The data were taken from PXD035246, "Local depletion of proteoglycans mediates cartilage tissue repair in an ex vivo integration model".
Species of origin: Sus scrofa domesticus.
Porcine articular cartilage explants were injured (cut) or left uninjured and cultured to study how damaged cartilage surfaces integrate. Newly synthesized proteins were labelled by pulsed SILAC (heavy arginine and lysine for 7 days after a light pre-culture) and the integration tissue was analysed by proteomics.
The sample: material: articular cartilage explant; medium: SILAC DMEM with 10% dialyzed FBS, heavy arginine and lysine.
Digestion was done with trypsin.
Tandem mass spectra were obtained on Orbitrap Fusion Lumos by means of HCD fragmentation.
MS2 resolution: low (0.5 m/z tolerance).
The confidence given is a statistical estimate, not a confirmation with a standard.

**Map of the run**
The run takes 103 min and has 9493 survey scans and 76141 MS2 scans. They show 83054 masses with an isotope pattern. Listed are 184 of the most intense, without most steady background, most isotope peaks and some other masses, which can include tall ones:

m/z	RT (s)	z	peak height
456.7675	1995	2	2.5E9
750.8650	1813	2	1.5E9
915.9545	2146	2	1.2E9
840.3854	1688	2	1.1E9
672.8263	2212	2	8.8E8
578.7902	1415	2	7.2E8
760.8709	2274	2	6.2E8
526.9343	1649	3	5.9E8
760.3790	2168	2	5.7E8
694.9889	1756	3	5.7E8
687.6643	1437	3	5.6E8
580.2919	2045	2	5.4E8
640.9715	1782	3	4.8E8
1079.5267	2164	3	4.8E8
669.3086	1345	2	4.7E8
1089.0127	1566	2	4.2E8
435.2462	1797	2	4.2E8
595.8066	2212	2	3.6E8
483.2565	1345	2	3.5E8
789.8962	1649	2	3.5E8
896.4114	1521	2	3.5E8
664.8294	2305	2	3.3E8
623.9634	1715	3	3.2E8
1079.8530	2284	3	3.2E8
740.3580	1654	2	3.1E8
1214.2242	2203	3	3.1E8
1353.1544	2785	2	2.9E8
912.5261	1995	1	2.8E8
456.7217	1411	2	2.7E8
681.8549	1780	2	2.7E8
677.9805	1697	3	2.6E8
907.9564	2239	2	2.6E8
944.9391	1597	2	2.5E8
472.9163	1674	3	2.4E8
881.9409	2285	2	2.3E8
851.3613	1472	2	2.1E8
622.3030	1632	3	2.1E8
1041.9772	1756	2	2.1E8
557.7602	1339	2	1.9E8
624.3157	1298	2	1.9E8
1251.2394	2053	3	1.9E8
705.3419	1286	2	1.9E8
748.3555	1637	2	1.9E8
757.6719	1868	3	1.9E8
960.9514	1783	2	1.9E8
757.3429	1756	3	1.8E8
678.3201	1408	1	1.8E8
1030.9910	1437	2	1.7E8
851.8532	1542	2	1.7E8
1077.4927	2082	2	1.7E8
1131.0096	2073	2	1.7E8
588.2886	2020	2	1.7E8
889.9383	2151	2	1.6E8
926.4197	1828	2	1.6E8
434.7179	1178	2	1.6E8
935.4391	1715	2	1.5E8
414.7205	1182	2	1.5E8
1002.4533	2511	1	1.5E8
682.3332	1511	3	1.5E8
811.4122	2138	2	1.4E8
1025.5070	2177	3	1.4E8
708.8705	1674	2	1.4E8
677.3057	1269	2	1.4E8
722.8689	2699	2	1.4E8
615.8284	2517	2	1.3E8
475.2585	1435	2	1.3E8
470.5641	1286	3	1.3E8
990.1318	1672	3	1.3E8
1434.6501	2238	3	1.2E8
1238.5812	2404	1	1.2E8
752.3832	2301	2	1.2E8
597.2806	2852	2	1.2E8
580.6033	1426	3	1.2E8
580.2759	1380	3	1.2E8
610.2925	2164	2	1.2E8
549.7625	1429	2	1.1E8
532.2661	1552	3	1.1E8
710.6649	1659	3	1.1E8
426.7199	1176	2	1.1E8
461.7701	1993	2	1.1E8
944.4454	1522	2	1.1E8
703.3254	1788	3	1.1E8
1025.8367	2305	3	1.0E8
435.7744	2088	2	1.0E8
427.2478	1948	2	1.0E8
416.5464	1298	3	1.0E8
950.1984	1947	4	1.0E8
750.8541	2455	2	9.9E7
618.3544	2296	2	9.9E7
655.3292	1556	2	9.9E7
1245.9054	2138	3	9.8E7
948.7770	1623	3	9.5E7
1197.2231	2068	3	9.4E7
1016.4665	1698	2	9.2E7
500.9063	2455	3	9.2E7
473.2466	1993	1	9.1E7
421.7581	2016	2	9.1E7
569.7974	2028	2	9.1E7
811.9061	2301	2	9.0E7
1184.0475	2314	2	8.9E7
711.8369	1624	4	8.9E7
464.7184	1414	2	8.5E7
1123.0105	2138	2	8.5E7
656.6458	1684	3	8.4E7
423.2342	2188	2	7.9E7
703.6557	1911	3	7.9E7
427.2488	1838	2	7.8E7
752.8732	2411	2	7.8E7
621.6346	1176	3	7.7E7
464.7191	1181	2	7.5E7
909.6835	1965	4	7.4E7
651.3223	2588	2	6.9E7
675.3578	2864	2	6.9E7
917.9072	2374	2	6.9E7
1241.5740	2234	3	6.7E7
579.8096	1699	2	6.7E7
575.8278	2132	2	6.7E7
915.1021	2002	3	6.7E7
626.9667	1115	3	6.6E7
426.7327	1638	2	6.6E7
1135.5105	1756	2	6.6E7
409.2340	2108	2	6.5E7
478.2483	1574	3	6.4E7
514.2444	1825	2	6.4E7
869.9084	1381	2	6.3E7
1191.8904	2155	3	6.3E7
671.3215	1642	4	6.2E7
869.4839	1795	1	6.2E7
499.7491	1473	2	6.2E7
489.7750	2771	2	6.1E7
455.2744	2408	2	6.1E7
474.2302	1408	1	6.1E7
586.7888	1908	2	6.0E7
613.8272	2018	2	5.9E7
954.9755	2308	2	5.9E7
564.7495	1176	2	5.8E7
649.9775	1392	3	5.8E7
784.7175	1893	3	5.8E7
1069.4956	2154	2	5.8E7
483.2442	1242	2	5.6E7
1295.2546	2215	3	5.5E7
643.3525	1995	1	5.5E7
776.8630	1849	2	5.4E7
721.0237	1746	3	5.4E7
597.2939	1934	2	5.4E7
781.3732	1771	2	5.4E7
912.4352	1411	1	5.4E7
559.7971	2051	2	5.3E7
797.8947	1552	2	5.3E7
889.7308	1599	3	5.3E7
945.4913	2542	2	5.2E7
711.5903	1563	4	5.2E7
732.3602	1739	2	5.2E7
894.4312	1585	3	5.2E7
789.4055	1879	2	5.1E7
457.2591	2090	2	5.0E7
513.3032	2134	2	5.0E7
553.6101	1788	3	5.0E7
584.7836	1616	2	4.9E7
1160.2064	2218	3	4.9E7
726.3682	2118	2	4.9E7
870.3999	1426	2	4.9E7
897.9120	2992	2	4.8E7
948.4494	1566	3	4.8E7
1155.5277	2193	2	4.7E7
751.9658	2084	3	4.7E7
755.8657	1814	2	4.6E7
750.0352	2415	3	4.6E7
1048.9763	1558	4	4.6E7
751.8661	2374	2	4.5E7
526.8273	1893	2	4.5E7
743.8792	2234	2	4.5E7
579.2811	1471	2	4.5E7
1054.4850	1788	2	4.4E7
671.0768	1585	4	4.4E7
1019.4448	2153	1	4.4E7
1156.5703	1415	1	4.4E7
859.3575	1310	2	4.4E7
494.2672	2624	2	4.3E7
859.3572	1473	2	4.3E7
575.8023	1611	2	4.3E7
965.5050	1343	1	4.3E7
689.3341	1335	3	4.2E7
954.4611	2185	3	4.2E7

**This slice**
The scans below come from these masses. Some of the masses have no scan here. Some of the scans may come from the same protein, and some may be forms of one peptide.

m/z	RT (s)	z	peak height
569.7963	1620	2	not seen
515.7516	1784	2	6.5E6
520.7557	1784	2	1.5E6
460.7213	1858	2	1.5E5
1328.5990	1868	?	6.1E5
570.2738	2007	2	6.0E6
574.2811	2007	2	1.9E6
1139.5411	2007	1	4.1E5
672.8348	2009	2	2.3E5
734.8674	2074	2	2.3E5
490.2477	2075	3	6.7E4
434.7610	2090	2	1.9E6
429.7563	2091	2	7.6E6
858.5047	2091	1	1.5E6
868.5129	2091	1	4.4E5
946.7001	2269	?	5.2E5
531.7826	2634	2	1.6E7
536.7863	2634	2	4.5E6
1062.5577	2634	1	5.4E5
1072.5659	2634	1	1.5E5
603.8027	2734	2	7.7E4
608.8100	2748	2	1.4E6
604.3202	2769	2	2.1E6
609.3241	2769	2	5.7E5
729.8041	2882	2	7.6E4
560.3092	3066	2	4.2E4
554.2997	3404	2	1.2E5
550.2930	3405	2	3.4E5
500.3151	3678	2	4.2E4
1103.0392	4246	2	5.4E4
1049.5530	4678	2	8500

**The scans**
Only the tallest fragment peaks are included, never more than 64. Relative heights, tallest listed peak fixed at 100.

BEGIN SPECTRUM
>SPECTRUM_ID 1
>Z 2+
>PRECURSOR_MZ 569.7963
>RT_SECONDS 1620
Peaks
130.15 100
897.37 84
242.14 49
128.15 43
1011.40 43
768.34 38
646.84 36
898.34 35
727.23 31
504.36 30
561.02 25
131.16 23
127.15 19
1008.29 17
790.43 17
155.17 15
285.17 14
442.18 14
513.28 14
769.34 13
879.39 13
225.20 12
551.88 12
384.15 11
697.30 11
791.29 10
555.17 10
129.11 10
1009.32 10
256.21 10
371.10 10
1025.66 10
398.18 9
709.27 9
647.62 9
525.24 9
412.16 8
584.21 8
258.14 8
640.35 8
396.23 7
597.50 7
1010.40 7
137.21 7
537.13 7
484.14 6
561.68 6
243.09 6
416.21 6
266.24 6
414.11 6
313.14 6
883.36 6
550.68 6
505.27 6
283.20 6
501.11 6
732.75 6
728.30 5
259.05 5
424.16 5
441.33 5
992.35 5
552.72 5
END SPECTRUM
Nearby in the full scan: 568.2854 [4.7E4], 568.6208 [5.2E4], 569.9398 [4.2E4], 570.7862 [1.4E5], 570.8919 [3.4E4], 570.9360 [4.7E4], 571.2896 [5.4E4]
Fragment ions: 137.21 -> y1-H2O, 155.17 -> y1, 225.20 -> b2-NH3, 242.14 -> b2, 266.24 -> y2-NH3, 283.20 -> y2, 371.10 -> b3, 396.23 -> y3, 513.28 -> y9^2, 525.24 -> y4, 561.02 -> p-H2O^2, 640.35 -> y5, 768.34 -> y7, 769.34 -> y7 13C, 879.39 -> y8-H2O, 897.37 -> y8, 898.34 -> y8 13C, 1025.66 -> y9
Plausible peptides:
- IQEGADELQK(+8), 0.99
Source protein: ADP-ribosylation factor (ARF4, A0A287A1M9)

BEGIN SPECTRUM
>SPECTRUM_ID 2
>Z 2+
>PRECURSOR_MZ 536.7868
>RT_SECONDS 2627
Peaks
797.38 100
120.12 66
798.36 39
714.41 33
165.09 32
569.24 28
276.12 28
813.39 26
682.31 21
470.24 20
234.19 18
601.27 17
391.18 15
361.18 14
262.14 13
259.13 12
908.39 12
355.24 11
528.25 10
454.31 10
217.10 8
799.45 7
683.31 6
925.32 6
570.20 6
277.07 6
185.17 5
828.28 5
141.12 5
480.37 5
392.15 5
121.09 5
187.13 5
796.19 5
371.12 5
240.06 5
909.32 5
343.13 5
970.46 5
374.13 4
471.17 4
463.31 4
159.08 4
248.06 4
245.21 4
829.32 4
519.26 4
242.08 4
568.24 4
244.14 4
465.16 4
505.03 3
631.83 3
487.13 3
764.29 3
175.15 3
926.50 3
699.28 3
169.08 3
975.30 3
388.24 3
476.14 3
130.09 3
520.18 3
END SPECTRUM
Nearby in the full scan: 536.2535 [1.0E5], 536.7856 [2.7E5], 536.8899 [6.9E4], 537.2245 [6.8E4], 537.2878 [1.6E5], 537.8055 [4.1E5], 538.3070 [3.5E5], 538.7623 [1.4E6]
Fragment ions: 185.17 -> y1, 248.06 -> a2, 259.13 -> b2-NH3, 276.12 -> b2, 355.24 -> y3, 374.13 -> b3-NH3, 391.18 -> b3, 392.15 -> b3 13C, 454.31 -> y8-H2O^2, 463.31 -> y8^2, 470.24 -> y4, 471.17 -> y4 13C, 487.13 -> b4-NH3, 569.24 -> y5, 570.20 -> y5 13C, 682.31 -> y6, 683.31 -> y6 13C, 797.38 -> y7, 798.36 -> y7 13C, 908.39 -> y8-NH3, 909.32 -> y8-NH3 13C
Plausible peptides:
- FQDLVDAVR(+10), 0.99
Source protein: Thrombospondin-1 (THBS1, A0A8D1EM25)

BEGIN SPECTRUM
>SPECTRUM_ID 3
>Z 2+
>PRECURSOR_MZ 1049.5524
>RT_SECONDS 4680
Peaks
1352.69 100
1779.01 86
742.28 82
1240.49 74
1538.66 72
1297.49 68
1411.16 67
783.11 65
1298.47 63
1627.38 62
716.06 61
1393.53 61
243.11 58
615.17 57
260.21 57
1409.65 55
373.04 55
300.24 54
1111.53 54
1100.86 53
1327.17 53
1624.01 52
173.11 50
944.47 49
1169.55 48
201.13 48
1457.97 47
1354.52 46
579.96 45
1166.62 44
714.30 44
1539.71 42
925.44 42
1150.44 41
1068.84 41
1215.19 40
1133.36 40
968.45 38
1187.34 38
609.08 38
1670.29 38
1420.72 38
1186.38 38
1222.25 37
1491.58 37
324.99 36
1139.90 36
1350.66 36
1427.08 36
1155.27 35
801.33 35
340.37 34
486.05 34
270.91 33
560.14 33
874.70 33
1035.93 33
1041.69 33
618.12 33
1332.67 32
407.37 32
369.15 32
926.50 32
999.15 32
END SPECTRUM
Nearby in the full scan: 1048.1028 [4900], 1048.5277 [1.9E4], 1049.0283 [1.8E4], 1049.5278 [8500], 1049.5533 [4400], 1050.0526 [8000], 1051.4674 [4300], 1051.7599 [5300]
Fragment ions: no assignments
Plausible peptides: unassigned

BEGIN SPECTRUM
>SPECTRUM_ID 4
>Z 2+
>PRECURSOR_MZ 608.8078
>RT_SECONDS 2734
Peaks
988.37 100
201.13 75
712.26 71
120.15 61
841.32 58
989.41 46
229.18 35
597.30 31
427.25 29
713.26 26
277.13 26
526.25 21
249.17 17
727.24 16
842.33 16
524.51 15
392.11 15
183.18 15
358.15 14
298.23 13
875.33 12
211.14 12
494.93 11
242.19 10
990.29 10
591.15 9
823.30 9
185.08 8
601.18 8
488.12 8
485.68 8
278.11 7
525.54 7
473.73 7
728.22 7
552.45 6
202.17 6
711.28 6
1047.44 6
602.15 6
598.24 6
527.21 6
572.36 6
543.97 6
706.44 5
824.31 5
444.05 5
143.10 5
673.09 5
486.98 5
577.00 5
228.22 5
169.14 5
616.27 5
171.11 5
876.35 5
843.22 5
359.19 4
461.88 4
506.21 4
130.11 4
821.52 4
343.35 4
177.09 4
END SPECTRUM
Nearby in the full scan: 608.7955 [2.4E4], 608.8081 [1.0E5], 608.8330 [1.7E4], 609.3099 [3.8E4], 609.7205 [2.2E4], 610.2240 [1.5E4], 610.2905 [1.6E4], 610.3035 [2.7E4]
Fragment ions: 120.15 -> imm. F, 185.08 -> y1, 201.13 -> a2, 211.14 -> b2-H2O, 229.18 -> b2, 298.23 -> y2, 358.15 -> b3-H2O, 359.19 -> b3-H2O 13C, 427.25 -> y3, 494.93 -> y8^2, 526.25 -> y4, 527.21 -> y4 13C, 597.30 -> y5, 598.24 -> y5 13C, 673.09 -> b6-H2O, 712.26 -> y6, 713.26 -> y6 13C, 823.30 -> y7-H2O, 841.32 -> y7, 842.33 -> y7 13C, 988.37 -> y8, 989.41 -> y8 13C
Plausible peptides:
- EVFEDAVEIR(+10), 0.99
Source protein: Nucleolin (A0A480E602)

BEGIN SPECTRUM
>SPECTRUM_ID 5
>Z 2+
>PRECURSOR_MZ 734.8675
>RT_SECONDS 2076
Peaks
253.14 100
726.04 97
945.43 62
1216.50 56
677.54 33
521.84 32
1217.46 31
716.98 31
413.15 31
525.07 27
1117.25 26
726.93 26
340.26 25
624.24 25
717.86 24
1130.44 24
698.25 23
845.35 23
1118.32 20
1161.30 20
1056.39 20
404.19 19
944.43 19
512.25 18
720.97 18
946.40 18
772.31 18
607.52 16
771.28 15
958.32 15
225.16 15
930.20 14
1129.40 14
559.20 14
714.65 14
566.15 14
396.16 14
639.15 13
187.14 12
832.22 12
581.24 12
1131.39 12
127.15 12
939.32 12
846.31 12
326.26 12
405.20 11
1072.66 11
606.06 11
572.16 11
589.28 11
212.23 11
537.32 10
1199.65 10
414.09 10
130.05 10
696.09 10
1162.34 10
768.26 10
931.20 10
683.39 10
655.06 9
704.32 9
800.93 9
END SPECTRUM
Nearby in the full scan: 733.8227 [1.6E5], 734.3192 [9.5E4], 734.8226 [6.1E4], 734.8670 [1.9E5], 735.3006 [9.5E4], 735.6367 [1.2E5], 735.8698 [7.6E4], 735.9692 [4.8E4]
Fragment ions: 253.14 -> b2, 396.16 -> y4-NH3, 413.15 -> y4, 414.09 -> y4 13C, 512.25 -> y5, 525.07 -> b5, 624.24 -> b6, 677.54 -> y13^2, 698.25 -> y7, 726.04 -> p-H2O^2, 771.28 -> b7, 845.35 -> y8, 846.31 -> y8 13C, 939.32 -> b9-H2O, 944.43 -> y9, 1056.39 -> b10, 1129.40 -> y11, 1216.50 -> y12, 1217.46 -> y12 13C
Plausible peptides:
- DHSGQVFSVVSNGK(+8), 0.99
Source protein: Thrombospondin-1 (THBS1, A0A8D1EM25)

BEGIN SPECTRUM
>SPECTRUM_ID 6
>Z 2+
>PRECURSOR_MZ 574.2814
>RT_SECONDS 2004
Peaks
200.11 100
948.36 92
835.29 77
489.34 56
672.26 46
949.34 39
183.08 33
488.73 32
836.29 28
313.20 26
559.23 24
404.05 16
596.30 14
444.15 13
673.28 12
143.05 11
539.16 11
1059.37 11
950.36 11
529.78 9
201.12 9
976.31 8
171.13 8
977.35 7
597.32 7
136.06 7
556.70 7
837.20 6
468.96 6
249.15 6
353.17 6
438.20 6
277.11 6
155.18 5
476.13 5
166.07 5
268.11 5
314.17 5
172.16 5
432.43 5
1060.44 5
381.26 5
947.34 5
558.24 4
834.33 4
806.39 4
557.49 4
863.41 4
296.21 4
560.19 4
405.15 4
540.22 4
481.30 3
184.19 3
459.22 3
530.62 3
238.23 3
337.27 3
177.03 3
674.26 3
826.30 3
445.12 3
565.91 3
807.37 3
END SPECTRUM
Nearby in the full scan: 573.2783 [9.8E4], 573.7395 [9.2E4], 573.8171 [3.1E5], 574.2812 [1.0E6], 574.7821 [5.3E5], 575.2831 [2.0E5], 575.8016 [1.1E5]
Fragment ions: 136.06 -> imm. Y, 155.18 -> y1, 183.08 -> b2-NH3, 200.11 -> b2, 296.21 -> b3-NH3, 313.20 -> b3, 444.15 -> y3, 445.12 -> y3 13C, 459.22 -> b4-NH3, 476.13 -> b4, 529.78 -> y8-H2O^2, 539.16 -> y8^2, 559.23 -> y4, 560.19 -> y4 13C, 672.26 -> y5, 673.28 -> y5 13C, 835.29 -> y6, 836.29 -> y6 13C, 948.36 -> y7, 949.34 -> y7 13C, 976.31 -> b8-NH3, 1059.37 -> y8-NH3, 1060.44 -> y8-NH3 13C
Plausible peptides:
- AQLYIDC(cam)EK(+8), 0.99
Source protein: Thrombospondin-1 (THBS1, A0A8D1EM25)

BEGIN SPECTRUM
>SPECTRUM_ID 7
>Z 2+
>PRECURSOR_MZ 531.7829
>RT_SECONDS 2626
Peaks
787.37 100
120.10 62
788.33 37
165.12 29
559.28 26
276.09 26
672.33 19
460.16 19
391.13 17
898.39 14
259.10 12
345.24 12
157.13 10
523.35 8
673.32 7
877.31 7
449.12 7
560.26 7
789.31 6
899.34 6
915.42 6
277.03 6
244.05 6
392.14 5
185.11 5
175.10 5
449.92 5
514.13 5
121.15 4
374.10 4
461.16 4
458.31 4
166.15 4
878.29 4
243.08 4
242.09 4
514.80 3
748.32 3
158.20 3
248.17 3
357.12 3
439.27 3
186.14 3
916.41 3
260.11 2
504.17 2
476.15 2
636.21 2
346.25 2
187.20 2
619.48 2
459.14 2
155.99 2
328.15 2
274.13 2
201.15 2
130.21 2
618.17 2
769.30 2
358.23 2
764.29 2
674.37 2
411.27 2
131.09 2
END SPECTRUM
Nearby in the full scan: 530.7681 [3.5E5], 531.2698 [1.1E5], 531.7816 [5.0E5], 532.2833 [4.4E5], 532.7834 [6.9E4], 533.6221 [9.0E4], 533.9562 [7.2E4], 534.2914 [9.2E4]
Relative to scan 2, the neutral mass is about 10.01 Da lighter. The peaks in common include that scan's b2 and b3. Moved by the same mass: that scan's y1 to 175.10, y3 to 345.24, y4 to 460.16, y5 to 559.28, y6 to 672.33.
Fragment ions: 157.13 -> y1-H2O, 175.10 -> y1, 248.17 -> a2, 259.10 -> b2-NH3, 274.13 -> y2, 276.09 -> b2, 345.24 -> y3, 374.10 -> b3-NH3, 391.13 -> b3, 392.14 -> b3 13C, 458.31 -> y8^2, 460.16 -> y4, 461.16 -> y4 13C, 476.15 -> a4, 504.17 -> b4, 559.28 -> y5, 560.26 -> y5 13C, 672.33 -> y6, 673.32 -> y6 13C, 787.37 -> y7, 788.33 -> y7 13C, 789.31 -> b7, 898.39 -> y8-NH3, 899.34 -> y8-NH3 13C, 915.42 -> y8, 916.41 -> y8 13C
Plausible peptides:
- FQDLVDAVR, 0.99
Source protein: Thrombospondin-1 (THBS1, A0A8D1EM25)

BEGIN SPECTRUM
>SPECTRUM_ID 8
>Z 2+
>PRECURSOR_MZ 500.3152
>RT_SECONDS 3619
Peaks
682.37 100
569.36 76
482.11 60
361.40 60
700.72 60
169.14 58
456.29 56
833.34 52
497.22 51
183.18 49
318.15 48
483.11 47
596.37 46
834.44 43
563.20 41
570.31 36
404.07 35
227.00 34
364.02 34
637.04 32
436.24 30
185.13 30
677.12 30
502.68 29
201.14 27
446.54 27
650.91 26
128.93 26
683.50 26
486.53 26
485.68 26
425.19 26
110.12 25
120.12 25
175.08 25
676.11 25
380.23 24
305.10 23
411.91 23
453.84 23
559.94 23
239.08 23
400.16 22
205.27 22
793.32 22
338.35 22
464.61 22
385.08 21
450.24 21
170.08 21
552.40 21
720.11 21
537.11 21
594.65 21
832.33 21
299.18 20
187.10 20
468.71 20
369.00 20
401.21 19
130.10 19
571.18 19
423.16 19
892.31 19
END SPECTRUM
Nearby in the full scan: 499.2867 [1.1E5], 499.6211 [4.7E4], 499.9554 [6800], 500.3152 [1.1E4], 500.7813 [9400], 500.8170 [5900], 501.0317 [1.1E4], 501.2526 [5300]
Fragment ions: 120.12 -> imm. F, 185.13 -> y1, 187.10 -> b2-H2O, 318.15 -> b3, 456.29 -> y4, 569.36 -> y5, 570.31 -> y5 13C, 682.37 -> y6, 683.50 -> y6 13C
Plausible peptides:
- GFLLLASLR(+10), 0.99
Source protein: Thrombospondin-1 (THBS1, A0A8D1EM25)

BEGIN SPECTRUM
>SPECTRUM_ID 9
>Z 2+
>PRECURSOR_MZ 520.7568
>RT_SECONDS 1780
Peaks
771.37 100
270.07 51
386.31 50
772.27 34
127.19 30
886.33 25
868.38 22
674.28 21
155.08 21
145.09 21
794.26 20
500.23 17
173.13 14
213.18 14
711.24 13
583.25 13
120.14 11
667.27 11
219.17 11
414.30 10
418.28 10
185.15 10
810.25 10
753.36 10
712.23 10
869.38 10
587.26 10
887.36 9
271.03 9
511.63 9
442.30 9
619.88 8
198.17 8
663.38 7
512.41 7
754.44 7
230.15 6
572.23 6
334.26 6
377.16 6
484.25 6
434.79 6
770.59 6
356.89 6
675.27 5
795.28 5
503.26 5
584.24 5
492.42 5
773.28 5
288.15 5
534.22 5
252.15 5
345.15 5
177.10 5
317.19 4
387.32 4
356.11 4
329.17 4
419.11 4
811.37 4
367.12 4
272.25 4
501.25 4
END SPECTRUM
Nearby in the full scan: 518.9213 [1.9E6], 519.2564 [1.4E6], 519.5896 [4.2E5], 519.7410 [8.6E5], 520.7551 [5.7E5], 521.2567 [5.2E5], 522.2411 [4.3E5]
Fragment ions: 120.14 -> imm. F, 127.19 -> a2, 155.08 -> b2, 185.15 -> y1, 252.15 -> b3-H2O, 270.07 -> b3, 367.12 -> b4, 386.31 -> y7^2, 500.23 -> y4, 501.25 -> y4 13C, 511.63 -> p-H2O^2, 587.26 -> y5, 674.28 -> y6, 675.27 -> y6 13C, 753.36 -> y7-H2O, 771.37 -> y7, 772.27 -> y7 13C, 868.38 -> y8-H2O, 886.33 -> y8, 887.36 -> y8 13C
Plausible peptides:
- GPDPSSPAFR(+10), 0.99
Source protein: Thrombospondin-1 (THBS1, A0A8D1EM25)

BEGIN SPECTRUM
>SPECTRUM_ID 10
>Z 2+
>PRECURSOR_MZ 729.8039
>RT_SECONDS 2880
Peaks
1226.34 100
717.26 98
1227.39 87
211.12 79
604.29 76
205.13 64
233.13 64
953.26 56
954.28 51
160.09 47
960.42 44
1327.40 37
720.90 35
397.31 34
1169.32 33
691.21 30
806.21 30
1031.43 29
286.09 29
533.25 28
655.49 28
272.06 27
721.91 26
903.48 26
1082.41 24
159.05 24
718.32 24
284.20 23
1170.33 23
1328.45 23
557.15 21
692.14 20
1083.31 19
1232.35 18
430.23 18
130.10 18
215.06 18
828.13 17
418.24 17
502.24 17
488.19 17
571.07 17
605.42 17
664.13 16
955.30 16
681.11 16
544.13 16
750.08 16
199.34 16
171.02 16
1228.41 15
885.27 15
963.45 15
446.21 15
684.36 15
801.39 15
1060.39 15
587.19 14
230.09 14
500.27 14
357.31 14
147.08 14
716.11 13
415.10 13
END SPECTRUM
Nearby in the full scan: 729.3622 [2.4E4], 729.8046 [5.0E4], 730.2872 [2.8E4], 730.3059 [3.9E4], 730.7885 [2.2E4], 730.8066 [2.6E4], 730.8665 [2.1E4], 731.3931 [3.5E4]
Fragment ions: 205.13 -> a2, 215.06 -> b2-H2O, 233.13 -> b2, 272.06 -> b3-H2O, 286.09 -> y2, 415.10 -> y3, 544.13 -> y4, 664.13 -> y11^2, 691.21 -> y5, 720.90 -> p-H2O^2, 750.08 -> b7-H2O, 806.21 -> y6, 953.26 -> y7, 1082.41 -> y8, 1083.31 -> y8 13C, 1169.32 -> y9, 1170.33 -> y9 13C, 1226.34 -> y10, 1227.39 -> y10 13C, 1327.40 -> y11, 1328.45 -> y11 13C
Plausible peptides:
- MTGSEFDFEEMK(+8), 0.99
Source protein: Rab GDP dissociation inhibitor beta (GDI2, Q6Q7J2)

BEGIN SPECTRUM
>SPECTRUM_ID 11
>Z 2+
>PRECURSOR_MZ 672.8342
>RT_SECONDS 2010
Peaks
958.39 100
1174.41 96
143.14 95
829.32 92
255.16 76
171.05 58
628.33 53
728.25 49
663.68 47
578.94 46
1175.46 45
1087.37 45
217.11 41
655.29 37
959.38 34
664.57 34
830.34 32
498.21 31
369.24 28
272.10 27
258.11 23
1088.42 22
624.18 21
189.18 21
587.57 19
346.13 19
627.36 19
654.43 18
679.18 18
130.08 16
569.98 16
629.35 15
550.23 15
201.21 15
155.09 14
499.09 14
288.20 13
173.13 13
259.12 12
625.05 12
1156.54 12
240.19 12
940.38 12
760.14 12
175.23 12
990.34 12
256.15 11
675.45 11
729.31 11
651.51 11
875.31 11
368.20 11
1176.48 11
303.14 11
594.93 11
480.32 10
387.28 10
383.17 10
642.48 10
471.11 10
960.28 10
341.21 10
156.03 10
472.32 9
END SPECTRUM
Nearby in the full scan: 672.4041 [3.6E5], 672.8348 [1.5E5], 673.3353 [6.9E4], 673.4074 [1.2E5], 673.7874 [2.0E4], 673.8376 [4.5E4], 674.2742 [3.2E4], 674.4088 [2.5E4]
Fragment ions: 143.14 -> a2, 155.09 -> y1, 171.05 -> b2, 240.19 -> b3-H2O, 258.11 -> b3, 369.24 -> y3, 387.28 -> b4, 498.21 -> y4, 499.09 -> y4 13C, 627.36 -> y5, 663.68 -> p-H2O^2, 728.25 -> y6, 729.31 -> y6 13C, 829.32 -> y7, 830.34 -> y7 13C, 940.38 -> y8-H2O, 958.39 -> y8, 959.38 -> y8 13C, 1087.37 -> y9, 1088.42 -> y9 13C, 1156.54 -> y10-H2O, 1174.41 -> y10, 1175.46 -> y10 13C
Plausible peptides:
- GLSEETTEETLK(+8), 0.99
Source protein: Nucleolin (A0A480E602)

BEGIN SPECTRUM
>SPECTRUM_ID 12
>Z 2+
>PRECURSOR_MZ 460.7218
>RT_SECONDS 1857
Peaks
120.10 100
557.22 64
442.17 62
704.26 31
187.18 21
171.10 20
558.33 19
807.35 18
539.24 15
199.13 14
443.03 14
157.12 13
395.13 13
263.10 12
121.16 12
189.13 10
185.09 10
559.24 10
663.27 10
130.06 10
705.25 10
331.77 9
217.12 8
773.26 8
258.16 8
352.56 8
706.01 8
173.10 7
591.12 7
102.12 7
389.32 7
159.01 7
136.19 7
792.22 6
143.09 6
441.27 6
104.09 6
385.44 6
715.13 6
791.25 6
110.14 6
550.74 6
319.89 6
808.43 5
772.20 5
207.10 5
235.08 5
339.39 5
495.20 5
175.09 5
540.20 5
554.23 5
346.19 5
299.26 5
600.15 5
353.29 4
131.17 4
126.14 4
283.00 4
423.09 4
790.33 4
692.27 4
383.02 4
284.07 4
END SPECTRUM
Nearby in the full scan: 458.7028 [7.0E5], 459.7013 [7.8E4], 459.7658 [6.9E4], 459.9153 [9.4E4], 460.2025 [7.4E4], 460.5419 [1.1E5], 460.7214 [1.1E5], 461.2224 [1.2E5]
Fragment ions: 120.10 -> imm. F, 185.09 -> y1, 189.13 -> a2, 199.13 -> b2-H2O, 217.12 -> b2, 346.19 -> b3-H2O, 442.17 -> y4, 443.03 -> y4 13C, 539.24 -> y5-H2O, 557.22 -> y5, 558.33 -> y5 13C, 704.26 -> y6, 705.25 -> y6 13C, 773.26 -> y7-H2O, 791.25 -> y7
Plausible peptides:
- ESFDGSIR(+10), 0.99
Source protein: Nucleolin (A0A480E602)

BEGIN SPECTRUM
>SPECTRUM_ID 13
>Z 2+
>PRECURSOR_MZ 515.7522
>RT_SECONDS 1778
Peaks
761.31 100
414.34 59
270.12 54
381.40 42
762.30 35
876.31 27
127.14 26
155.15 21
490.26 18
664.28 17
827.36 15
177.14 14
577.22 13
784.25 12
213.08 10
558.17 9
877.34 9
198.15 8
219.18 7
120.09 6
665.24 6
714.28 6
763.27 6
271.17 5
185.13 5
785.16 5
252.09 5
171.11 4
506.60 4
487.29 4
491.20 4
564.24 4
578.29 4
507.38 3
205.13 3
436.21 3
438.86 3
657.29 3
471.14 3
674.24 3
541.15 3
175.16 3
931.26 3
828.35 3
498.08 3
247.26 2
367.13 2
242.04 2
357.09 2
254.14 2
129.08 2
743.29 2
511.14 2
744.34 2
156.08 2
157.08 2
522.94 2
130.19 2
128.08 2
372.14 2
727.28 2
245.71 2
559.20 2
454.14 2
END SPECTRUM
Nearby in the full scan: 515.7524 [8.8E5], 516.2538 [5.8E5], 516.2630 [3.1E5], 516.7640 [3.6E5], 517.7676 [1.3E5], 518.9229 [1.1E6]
Compared with scan 9, this peptide measures about 10.01 Da lighter. Shared peaks include that scan's b2, b3 and b4. Shifted by that mass: scan 9's y1 to 175.16, y4 to 490.26, y5 to 577.22, y6 to 664.28, y7 to 761.31.
Fragment ions: 120.09 -> imm. F, 127.14 -> a2, 155.15 -> b2, 175.16 -> y1, 242.04 -> a3, 252.09 -> b3-H2O, 270.12 -> b3, 367.13 -> b4, 381.40 -> y7^2, 436.21 -> b5-H2O, 454.14 -> b5, 487.29 -> y9^2, 490.26 -> y4, 491.20 -> y4 13C, 541.15 -> b6, 577.22 -> y5, 578.29 -> y5 13C, 664.28 -> y6, 665.24 -> y6 13C, 743.29 -> y7-H2O, 761.31 -> y7, 762.30 -> y7 13C, 876.31 -> y8, 877.34 -> y8 13C
Plausible peptides:
- GPDPSSPAFR, 0.99
Source protein: Thrombospondin-1 (THBS1, A0A8D1EM25)

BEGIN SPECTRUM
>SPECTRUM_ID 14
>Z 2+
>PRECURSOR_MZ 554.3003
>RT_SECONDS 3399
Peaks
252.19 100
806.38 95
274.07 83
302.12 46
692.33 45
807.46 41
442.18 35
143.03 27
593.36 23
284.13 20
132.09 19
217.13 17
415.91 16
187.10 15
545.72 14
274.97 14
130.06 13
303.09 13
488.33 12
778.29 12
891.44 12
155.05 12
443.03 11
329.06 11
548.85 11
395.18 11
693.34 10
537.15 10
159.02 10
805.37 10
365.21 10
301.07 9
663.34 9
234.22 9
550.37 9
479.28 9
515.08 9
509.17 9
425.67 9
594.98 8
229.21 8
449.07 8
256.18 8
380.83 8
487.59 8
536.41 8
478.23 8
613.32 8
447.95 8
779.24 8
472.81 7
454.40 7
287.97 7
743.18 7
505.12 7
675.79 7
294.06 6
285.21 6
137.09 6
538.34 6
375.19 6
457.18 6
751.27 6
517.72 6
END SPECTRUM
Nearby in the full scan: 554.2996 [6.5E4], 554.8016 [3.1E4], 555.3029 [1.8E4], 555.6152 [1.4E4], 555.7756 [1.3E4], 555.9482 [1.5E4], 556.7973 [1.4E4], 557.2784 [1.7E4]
Fragment ions: 137.09 -> y1-H2O, 155.05 -> y1, 159.02 -> imm. W, 252.19 -> y2, 274.07 -> a2, 284.13 -> b2-H2O, 302.12 -> b2, 365.21 -> y3, 415.91 -> b3, 478.23 -> y4, 515.08 -> b4, 593.36 -> y5, 613.32 -> b5-NH3, 692.33 -> y6, 693.34 -> y6 13C, 743.18 -> b6, 806.38 -> y7, 807.46 -> y7 13C
Plausible peptides:
- DWNVDLIPK(+8), 0.99
Source protein: Rab GDP dissociation inhibitor beta (GDI2, Q6Q7J2)

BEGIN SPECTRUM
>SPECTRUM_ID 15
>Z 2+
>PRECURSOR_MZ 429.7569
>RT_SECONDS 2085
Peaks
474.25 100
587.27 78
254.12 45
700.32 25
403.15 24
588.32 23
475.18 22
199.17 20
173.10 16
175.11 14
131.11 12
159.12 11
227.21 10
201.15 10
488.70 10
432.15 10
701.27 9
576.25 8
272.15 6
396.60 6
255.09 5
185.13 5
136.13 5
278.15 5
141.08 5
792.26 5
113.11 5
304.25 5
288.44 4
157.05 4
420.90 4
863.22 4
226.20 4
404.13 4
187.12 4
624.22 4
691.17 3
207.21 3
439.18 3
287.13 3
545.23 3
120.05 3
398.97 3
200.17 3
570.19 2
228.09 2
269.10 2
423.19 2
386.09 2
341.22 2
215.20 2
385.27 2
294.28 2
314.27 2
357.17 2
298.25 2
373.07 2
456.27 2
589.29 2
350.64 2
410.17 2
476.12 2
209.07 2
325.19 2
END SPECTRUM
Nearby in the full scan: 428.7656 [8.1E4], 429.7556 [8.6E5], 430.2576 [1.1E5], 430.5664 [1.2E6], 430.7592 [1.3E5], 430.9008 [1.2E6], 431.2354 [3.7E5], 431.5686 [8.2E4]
Fragment ions: 131.11 -> a2, 141.08 -> b2-H2O, 157.05 -> y1-H2O, 159.12 -> b2, 175.11 -> y1, 254.12 -> b3-H2O, 272.15 -> b3, 287.13 -> y2-NH3, 304.25 -> y2, 386.09 -> y3-NH3, 403.15 -> y3, 404.13 -> y3 13C, 474.25 -> y4, 475.18 -> y4 13C, 587.27 -> y5, 588.32 -> y5 13C, 700.32 -> y6, 701.27 -> y6 13C
Plausible peptides:
- GTLLAVER, 0.99
Source protein: Thrombospondin-1 (THBS1, A0A8D1EM25)

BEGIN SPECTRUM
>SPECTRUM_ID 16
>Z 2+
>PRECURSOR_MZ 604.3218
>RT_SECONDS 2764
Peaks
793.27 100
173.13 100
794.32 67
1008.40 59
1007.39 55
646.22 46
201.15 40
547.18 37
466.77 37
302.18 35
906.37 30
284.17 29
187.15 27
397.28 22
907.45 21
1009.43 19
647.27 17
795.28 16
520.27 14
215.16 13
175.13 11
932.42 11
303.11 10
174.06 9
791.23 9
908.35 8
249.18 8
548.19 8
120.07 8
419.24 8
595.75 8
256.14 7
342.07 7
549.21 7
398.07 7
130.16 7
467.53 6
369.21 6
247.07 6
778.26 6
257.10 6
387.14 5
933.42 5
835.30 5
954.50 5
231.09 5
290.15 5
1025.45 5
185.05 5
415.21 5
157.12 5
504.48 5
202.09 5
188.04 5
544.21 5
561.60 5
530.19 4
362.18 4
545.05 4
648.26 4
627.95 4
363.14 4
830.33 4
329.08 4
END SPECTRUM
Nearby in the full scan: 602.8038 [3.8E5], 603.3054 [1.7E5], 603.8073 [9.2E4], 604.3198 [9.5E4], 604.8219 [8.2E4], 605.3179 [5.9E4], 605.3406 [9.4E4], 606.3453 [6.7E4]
Fragment ions: 120.07 -> imm. F, 157.12 -> y1-H2O, 173.13 -> a2, 175.13 -> y1, 201.15 -> b2, 284.17 -> b3-H2O, 290.15 -> y2, 302.18 -> b3, 387.14 -> a4, 397.28 -> y6^2 or b4-H2O, 415.21 -> b4, 419.24 -> y3, 530.19 -> y4-NH3, 544.21 -> b5-H2O, 547.18 -> y4, 548.19 -> y4 13C, 646.22 -> y5, 647.27 -> y5 13C, 793.27 -> y6, 906.37 -> y7, 907.45 -> y7 13C, 1007.39 -> y8
Plausible peptides:
- SITLFVQEDR, 0.99
Source protein: Thrombospondin-1 (THBS1, A0A8D1EM25)

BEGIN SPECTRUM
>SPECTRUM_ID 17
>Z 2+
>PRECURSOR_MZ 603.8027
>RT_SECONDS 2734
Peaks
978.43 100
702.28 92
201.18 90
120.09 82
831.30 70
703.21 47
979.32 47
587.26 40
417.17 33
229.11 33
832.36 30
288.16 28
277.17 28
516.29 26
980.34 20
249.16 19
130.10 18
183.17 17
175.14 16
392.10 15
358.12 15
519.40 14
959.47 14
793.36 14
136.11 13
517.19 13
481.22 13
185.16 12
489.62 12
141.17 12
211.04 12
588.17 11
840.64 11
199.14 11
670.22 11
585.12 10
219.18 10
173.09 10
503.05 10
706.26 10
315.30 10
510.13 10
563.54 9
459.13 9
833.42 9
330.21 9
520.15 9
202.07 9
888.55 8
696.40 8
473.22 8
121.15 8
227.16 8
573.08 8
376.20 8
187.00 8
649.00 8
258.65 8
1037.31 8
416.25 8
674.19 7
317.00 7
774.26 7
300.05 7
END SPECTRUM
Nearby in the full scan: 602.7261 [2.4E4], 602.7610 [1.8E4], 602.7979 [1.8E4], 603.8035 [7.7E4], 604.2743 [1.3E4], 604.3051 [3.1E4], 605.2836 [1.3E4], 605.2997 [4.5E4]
Against scan 4, this peptide measures about 10.01 Da lighter. Shared peaks include scan 4's b2. Shifted by that mass: that scan's y1 to 175.14, y2 to 288.16, y3 to 417.17, y4 to 516.29, y5 to 587.26.
Fragment ions: 120.09 -> imm. F, 175.14 -> y1, 201.18 -> a2, 211.04 -> b2-H2O, 229.11 -> b2, 288.16 -> y2, 358.12 -> b3-H2O, 376.20 -> b3, 416.25 -> y7^2, 417.17 -> y3, 516.29 -> y4, 587.26 -> y5, 588.17 -> y5 13C, 674.19 -> b6-NH3, 702.28 -> y6, 703.21 -> y6 13C, 831.30 -> y7, 832.36 -> y7 13C, 978.43 -> y8, 979.32 -> y8 13C
Plausible peptides:
- EVFEDAVEIR, 0.99
Source protein: Nucleolin (A0A480E602)

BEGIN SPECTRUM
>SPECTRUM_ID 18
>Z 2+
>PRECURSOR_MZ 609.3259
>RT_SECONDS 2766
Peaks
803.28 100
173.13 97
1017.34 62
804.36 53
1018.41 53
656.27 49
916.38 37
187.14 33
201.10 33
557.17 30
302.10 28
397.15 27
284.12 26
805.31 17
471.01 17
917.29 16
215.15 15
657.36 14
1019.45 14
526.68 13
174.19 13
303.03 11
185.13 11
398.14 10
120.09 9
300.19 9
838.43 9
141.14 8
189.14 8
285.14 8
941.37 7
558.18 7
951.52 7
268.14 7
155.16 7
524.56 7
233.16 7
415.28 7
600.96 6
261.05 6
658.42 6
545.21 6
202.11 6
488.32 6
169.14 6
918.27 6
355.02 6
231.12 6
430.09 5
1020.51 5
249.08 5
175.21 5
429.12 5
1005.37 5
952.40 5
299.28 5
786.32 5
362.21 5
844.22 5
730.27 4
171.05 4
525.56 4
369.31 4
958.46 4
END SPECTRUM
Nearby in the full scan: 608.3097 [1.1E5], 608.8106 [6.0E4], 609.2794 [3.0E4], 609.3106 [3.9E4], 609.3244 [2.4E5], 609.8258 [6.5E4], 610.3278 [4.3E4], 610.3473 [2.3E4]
Relative to scan 16, this peptide measures about 10.01 Da heavier. Recurring here: that scan's b2, b3 and b4. Moved by the same mass: that scan's y1 to 185.13, y2 to 300.19, y3 to 429.12, y4 to 557.17, y5 to 656.27.
Fragment ions: 120.09 -> imm. F, 173.13 -> a2, 185.13 -> y1, 201.10 -> b2, 284.12 -> b3-H2O, 300.19 -> y2, 302.10 -> b3, 397.15 -> b4-H2O, 415.28 -> b4, 429.12 -> y3, 557.17 -> y4, 558.18 -> y4 13C, 656.27 -> y5, 657.36 -> y5 13C, 786.32 -> y6-NH3, 803.28 -> y6, 804.36 -> y6 13C, 916.38 -> y7, 917.29 -> y7 13C, 1017.34 -> y8
Plausible peptides:
- SITLFVQEDR(+10), 0.99
Source protein: Thrombospondin-1 (THBS1, A0A8D1EM25)

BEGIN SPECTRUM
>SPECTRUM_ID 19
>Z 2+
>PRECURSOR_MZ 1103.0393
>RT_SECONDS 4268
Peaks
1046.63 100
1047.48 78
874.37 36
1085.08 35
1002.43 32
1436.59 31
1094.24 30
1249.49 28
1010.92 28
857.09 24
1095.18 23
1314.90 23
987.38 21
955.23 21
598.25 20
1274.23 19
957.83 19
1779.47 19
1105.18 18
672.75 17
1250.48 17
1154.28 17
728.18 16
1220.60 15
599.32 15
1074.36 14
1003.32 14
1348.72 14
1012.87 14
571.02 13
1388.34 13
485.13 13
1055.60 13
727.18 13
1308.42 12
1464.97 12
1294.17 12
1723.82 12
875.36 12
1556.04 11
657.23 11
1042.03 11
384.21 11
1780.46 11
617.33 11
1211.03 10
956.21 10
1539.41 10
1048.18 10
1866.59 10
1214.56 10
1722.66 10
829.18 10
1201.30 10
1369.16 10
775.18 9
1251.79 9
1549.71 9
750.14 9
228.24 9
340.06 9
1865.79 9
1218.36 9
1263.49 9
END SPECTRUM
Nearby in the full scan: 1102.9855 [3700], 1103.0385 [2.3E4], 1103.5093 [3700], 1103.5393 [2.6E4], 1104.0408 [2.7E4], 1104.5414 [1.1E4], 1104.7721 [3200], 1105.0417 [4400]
Fragment ions: 340.06 -> b3, 384.21 -> y4, 485.13 -> y5, 598.25 -> y6, 727.18 -> y7, 775.18 -> y14^2, 829.18 -> a9, 857.09 -> b9, 874.37 -> y8, 875.36 -> y8 13C, 987.38 -> y9, 1046.63 -> y20^2, 1094.24 -> p-H2O^2, 1201.30 -> b12-NH3, 1218.36 -> b12, 1249.49 -> y11, 1250.48 -> y11 13C, 1348.72 -> y12, 1549.71 -> y14, 1865.79 -> y18, 1866.59 -> y18 13C
Plausible peptides:
- IPESGGDNSVFDIFELTGAAR(+10), 0.99
Source protein: Thrombospondin-1 (THBS1, A0A8D1EM25)

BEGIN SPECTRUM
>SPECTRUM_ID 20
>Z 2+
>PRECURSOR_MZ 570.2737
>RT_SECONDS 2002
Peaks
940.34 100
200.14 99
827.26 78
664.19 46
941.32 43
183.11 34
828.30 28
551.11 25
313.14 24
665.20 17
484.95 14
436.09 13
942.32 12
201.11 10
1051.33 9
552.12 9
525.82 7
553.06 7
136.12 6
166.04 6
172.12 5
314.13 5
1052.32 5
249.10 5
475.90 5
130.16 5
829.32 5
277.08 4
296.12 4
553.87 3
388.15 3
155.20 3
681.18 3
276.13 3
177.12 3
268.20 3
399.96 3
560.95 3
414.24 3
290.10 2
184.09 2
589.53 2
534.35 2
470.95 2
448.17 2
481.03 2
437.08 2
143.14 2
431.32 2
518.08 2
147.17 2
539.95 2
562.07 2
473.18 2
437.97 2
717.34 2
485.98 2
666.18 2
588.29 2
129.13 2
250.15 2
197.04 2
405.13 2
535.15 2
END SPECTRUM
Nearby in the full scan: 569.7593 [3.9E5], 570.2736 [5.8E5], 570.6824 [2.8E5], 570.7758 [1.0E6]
Relative to scan 6, the neutral mass is about 8.02 Da lighter. Recurring here: scan 6's b2 and b3. Shifted by that mass: that scan's y3 to 436.09, y4 to 551.11, y5 to 664.19, y6 to 827.26, y7 to 940.34.
Fragment ions: 136.12 -> imm. Y, 172.12 -> a2, 183.11 -> b2-NH3, 200.14 -> b2, 296.12 -> b3-NH3, 313.14 -> b3, 414.24 -> y6^2, 436.09 -> y3, 437.08 -> y3 13C, 448.17 -> a4, 551.11 -> y4, 552.12 -> y4 13C, 664.19 -> y5, 665.20 -> y5 13C, 827.26 -> y6, 828.30 -> y6 13C, 940.34 -> y7, 941.32 -> y7 13C, 1051.33 -> y8-NH3, 1052.32 -> y8-NH3 13C
Plausible peptides:
- AQLYIDC(cam)EK, 0.99
Source protein: Thrombospondin-1 (THBS1, A0A8D1EM25)

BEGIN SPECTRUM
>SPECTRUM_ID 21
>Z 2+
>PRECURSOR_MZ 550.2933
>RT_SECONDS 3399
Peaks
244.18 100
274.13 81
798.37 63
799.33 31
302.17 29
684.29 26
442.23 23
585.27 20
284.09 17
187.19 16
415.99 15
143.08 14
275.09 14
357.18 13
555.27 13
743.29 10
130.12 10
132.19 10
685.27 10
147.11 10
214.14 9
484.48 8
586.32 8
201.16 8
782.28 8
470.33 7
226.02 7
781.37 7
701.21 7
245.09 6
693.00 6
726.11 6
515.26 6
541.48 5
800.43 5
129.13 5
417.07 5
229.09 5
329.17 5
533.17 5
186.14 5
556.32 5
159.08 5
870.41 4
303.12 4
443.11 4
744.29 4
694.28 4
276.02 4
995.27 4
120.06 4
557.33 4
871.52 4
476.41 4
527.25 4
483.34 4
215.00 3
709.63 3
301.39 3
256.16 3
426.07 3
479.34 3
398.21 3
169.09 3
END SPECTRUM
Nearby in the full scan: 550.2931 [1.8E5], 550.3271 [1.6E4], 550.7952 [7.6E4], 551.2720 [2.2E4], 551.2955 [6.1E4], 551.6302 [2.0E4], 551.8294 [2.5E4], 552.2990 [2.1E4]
Against scan 14, the neutral mass is about 8.01 Da lighter. Shared peaks include scan 14's b2, b3, b4 and b6. Shifted by that mass: that scan's y1 to 147.11, y2 to 244.18, y3 to 357.18, y4 to 470.33, y5 to 585.27.
Fragment ions: 129.13 -> y1-H2O, 130.12 -> y1-NH3, 147.11 -> y1, 159.08 -> imm. W, 226.02 -> y2-H2O, 244.18 -> y2, 274.13 -> a2, 284.09 -> b2-H2O, 302.17 -> b2, 357.18 -> y3, 398.21 -> b3-H2O, 415.99 -> b3, 417.07 -> b3 13C, 470.33 -> y4, 515.26 -> b4, 585.27 -> y5, 586.32 -> y5 13C, 684.29 -> y6, 685.27 -> y6 13C, 743.29 -> b6, 744.29 -> b6 13C, 781.37 -> y7-NH3, 798.37 -> y7, 799.33 -> y7 13C
Plausible peptides:
- DWNVDLIPK, 0.99
Source protein: Rab GDP dissociation inhibitor beta (GDI2, Q6Q7J2)

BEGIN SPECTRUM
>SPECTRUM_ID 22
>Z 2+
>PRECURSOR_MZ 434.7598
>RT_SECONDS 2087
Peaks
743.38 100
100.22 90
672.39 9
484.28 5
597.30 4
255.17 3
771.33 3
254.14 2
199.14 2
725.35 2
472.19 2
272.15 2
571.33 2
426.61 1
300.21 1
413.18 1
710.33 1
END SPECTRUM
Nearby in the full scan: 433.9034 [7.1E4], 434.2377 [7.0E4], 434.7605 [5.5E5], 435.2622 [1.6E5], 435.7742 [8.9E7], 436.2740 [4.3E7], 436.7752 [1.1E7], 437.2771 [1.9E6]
Relative to scan 15, the neutral mass is about 10.01 Da heavier. The peaks in common include scan 15's b3. Shifted by that mass: scan 15's y3 to 413.18, y4 to 484.28, y5 to 597.30.
Fragment ions: 254.14 -> b3-H2O, 255.17 -> b3-NH3, 272.15 -> b3, 413.18 -> y3, 484.28 -> y4, 597.30 -> y5
Plausible peptides:
- GTLLAVER(+10), 0.90
Source protein: Thrombospondin-1 (THBS1, A0A8D1EM25)

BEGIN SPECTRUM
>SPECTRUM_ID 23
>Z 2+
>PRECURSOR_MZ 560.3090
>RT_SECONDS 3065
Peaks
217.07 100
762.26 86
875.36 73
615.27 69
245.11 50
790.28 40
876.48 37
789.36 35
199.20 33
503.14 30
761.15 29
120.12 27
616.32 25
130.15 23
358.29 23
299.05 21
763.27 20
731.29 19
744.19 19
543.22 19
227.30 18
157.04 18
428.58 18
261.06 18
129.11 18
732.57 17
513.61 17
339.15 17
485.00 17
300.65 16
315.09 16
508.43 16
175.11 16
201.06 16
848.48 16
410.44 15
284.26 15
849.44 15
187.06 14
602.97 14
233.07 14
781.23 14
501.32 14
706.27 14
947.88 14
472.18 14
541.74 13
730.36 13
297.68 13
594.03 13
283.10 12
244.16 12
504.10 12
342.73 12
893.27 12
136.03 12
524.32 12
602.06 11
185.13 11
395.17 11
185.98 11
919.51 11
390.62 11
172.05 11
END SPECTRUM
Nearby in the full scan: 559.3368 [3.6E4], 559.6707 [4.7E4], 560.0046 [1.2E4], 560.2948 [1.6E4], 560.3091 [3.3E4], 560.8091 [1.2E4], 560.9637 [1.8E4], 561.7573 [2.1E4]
Fragment ions: 120.12 -> imm. F, 185.13 -> y1, 217.07 -> a2, 245.11 -> b2, 358.29 -> b3, 615.27 -> y5, 616.32 -> y5 13C, 762.26 -> y6, 763.27 -> y6 13C, 875.36 -> y7, 876.48 -> y7 13C
Plausible peptides:
- MLLFTEVTR(+10), 0.95
Source protein: Rab GDP dissociation inhibitor beta (GDI2, Q6Q7J2)

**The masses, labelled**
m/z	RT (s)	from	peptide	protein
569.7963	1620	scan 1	IQEGADELQK(+8)	ARF4
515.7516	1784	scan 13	GPDPSSPAFR	THBS1
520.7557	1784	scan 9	GPDPSSPAFR(+10)	THBS1
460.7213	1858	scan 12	ESFDGSIR(+10)	Nucleolin (A0A480E602)
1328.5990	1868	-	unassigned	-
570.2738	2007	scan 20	AQLYIDC(cam)EK	THBS1
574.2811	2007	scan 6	AQLYIDC(cam)EK(+8)	THBS1
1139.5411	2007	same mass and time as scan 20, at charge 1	AQLYIDC(cam)EK	THBS1
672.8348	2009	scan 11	GLSEETTEETLK(+8)	Nucleolin (A0A480E602)
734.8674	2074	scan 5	DHSGQVFSVVSNGK(+8)	THBS1
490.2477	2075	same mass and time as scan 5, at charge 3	DHSGQVFSVVSNGK(+8)	THBS1
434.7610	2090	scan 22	GTLLAVER(+10)	THBS1
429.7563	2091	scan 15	GTLLAVER	THBS1
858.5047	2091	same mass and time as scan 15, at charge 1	GTLLAVER	THBS1
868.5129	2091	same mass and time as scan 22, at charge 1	GTLLAVER(+10)	THBS1
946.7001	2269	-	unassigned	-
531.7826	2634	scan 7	FQDLVDAVR	THBS1
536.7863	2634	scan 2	FQDLVDAVR(+10)	THBS1
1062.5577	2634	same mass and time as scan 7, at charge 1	FQDLVDAVR	THBS1
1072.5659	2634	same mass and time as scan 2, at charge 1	FQDLVDAVR(+10)	THBS1
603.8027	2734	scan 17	EVFEDAVEIR	Nucleolin (A0A480E602)
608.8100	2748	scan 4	EVFEDAVEIR(+10)	Nucleolin (A0A480E602)
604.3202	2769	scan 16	SITLFVQEDR	THBS1
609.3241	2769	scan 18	SITLFVQEDR(+10)	THBS1
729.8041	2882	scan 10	MTGSEFDFEEMK(+8)	GDI2
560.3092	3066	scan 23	MLLFTEVTR(+10)	GDI2
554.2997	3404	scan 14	DWNVDLIPK(+8)	GDI2
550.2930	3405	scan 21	DWNVDLIPK	GDI2
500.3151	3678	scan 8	GFLLLASLR(+10)	THBS1
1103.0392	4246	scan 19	IPESGGDNSVFDIFELTGAAR(+10)	THBS1
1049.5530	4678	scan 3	unassigned	-

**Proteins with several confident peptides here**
- Scans 2, 5, 6, 7, 8, 9, 13, 15, 16, 18, 19, 20 and 22: 8 peptides of Thrombospondin-1 (THBS1, A0A8D1EM25). These scans cover residues 141-161, 171-180, 195-203, 207-215, 222-229, 231-244 and 275-293 of its 1290 residues.
- Scans 4, 11, 12 and 17: 3 peptides of Nucleolin (A0A480E602). These scans cover residues 424-433 and 591-610 of its 794 residues.
- Scans 10, 14, 21 and 23: 3 peptides of Rab GDP dissociation inhibitor beta (GDI2, Q6Q7J2). These scans cover residues 71-79, 90-98 and 424-435 of its 445 residues.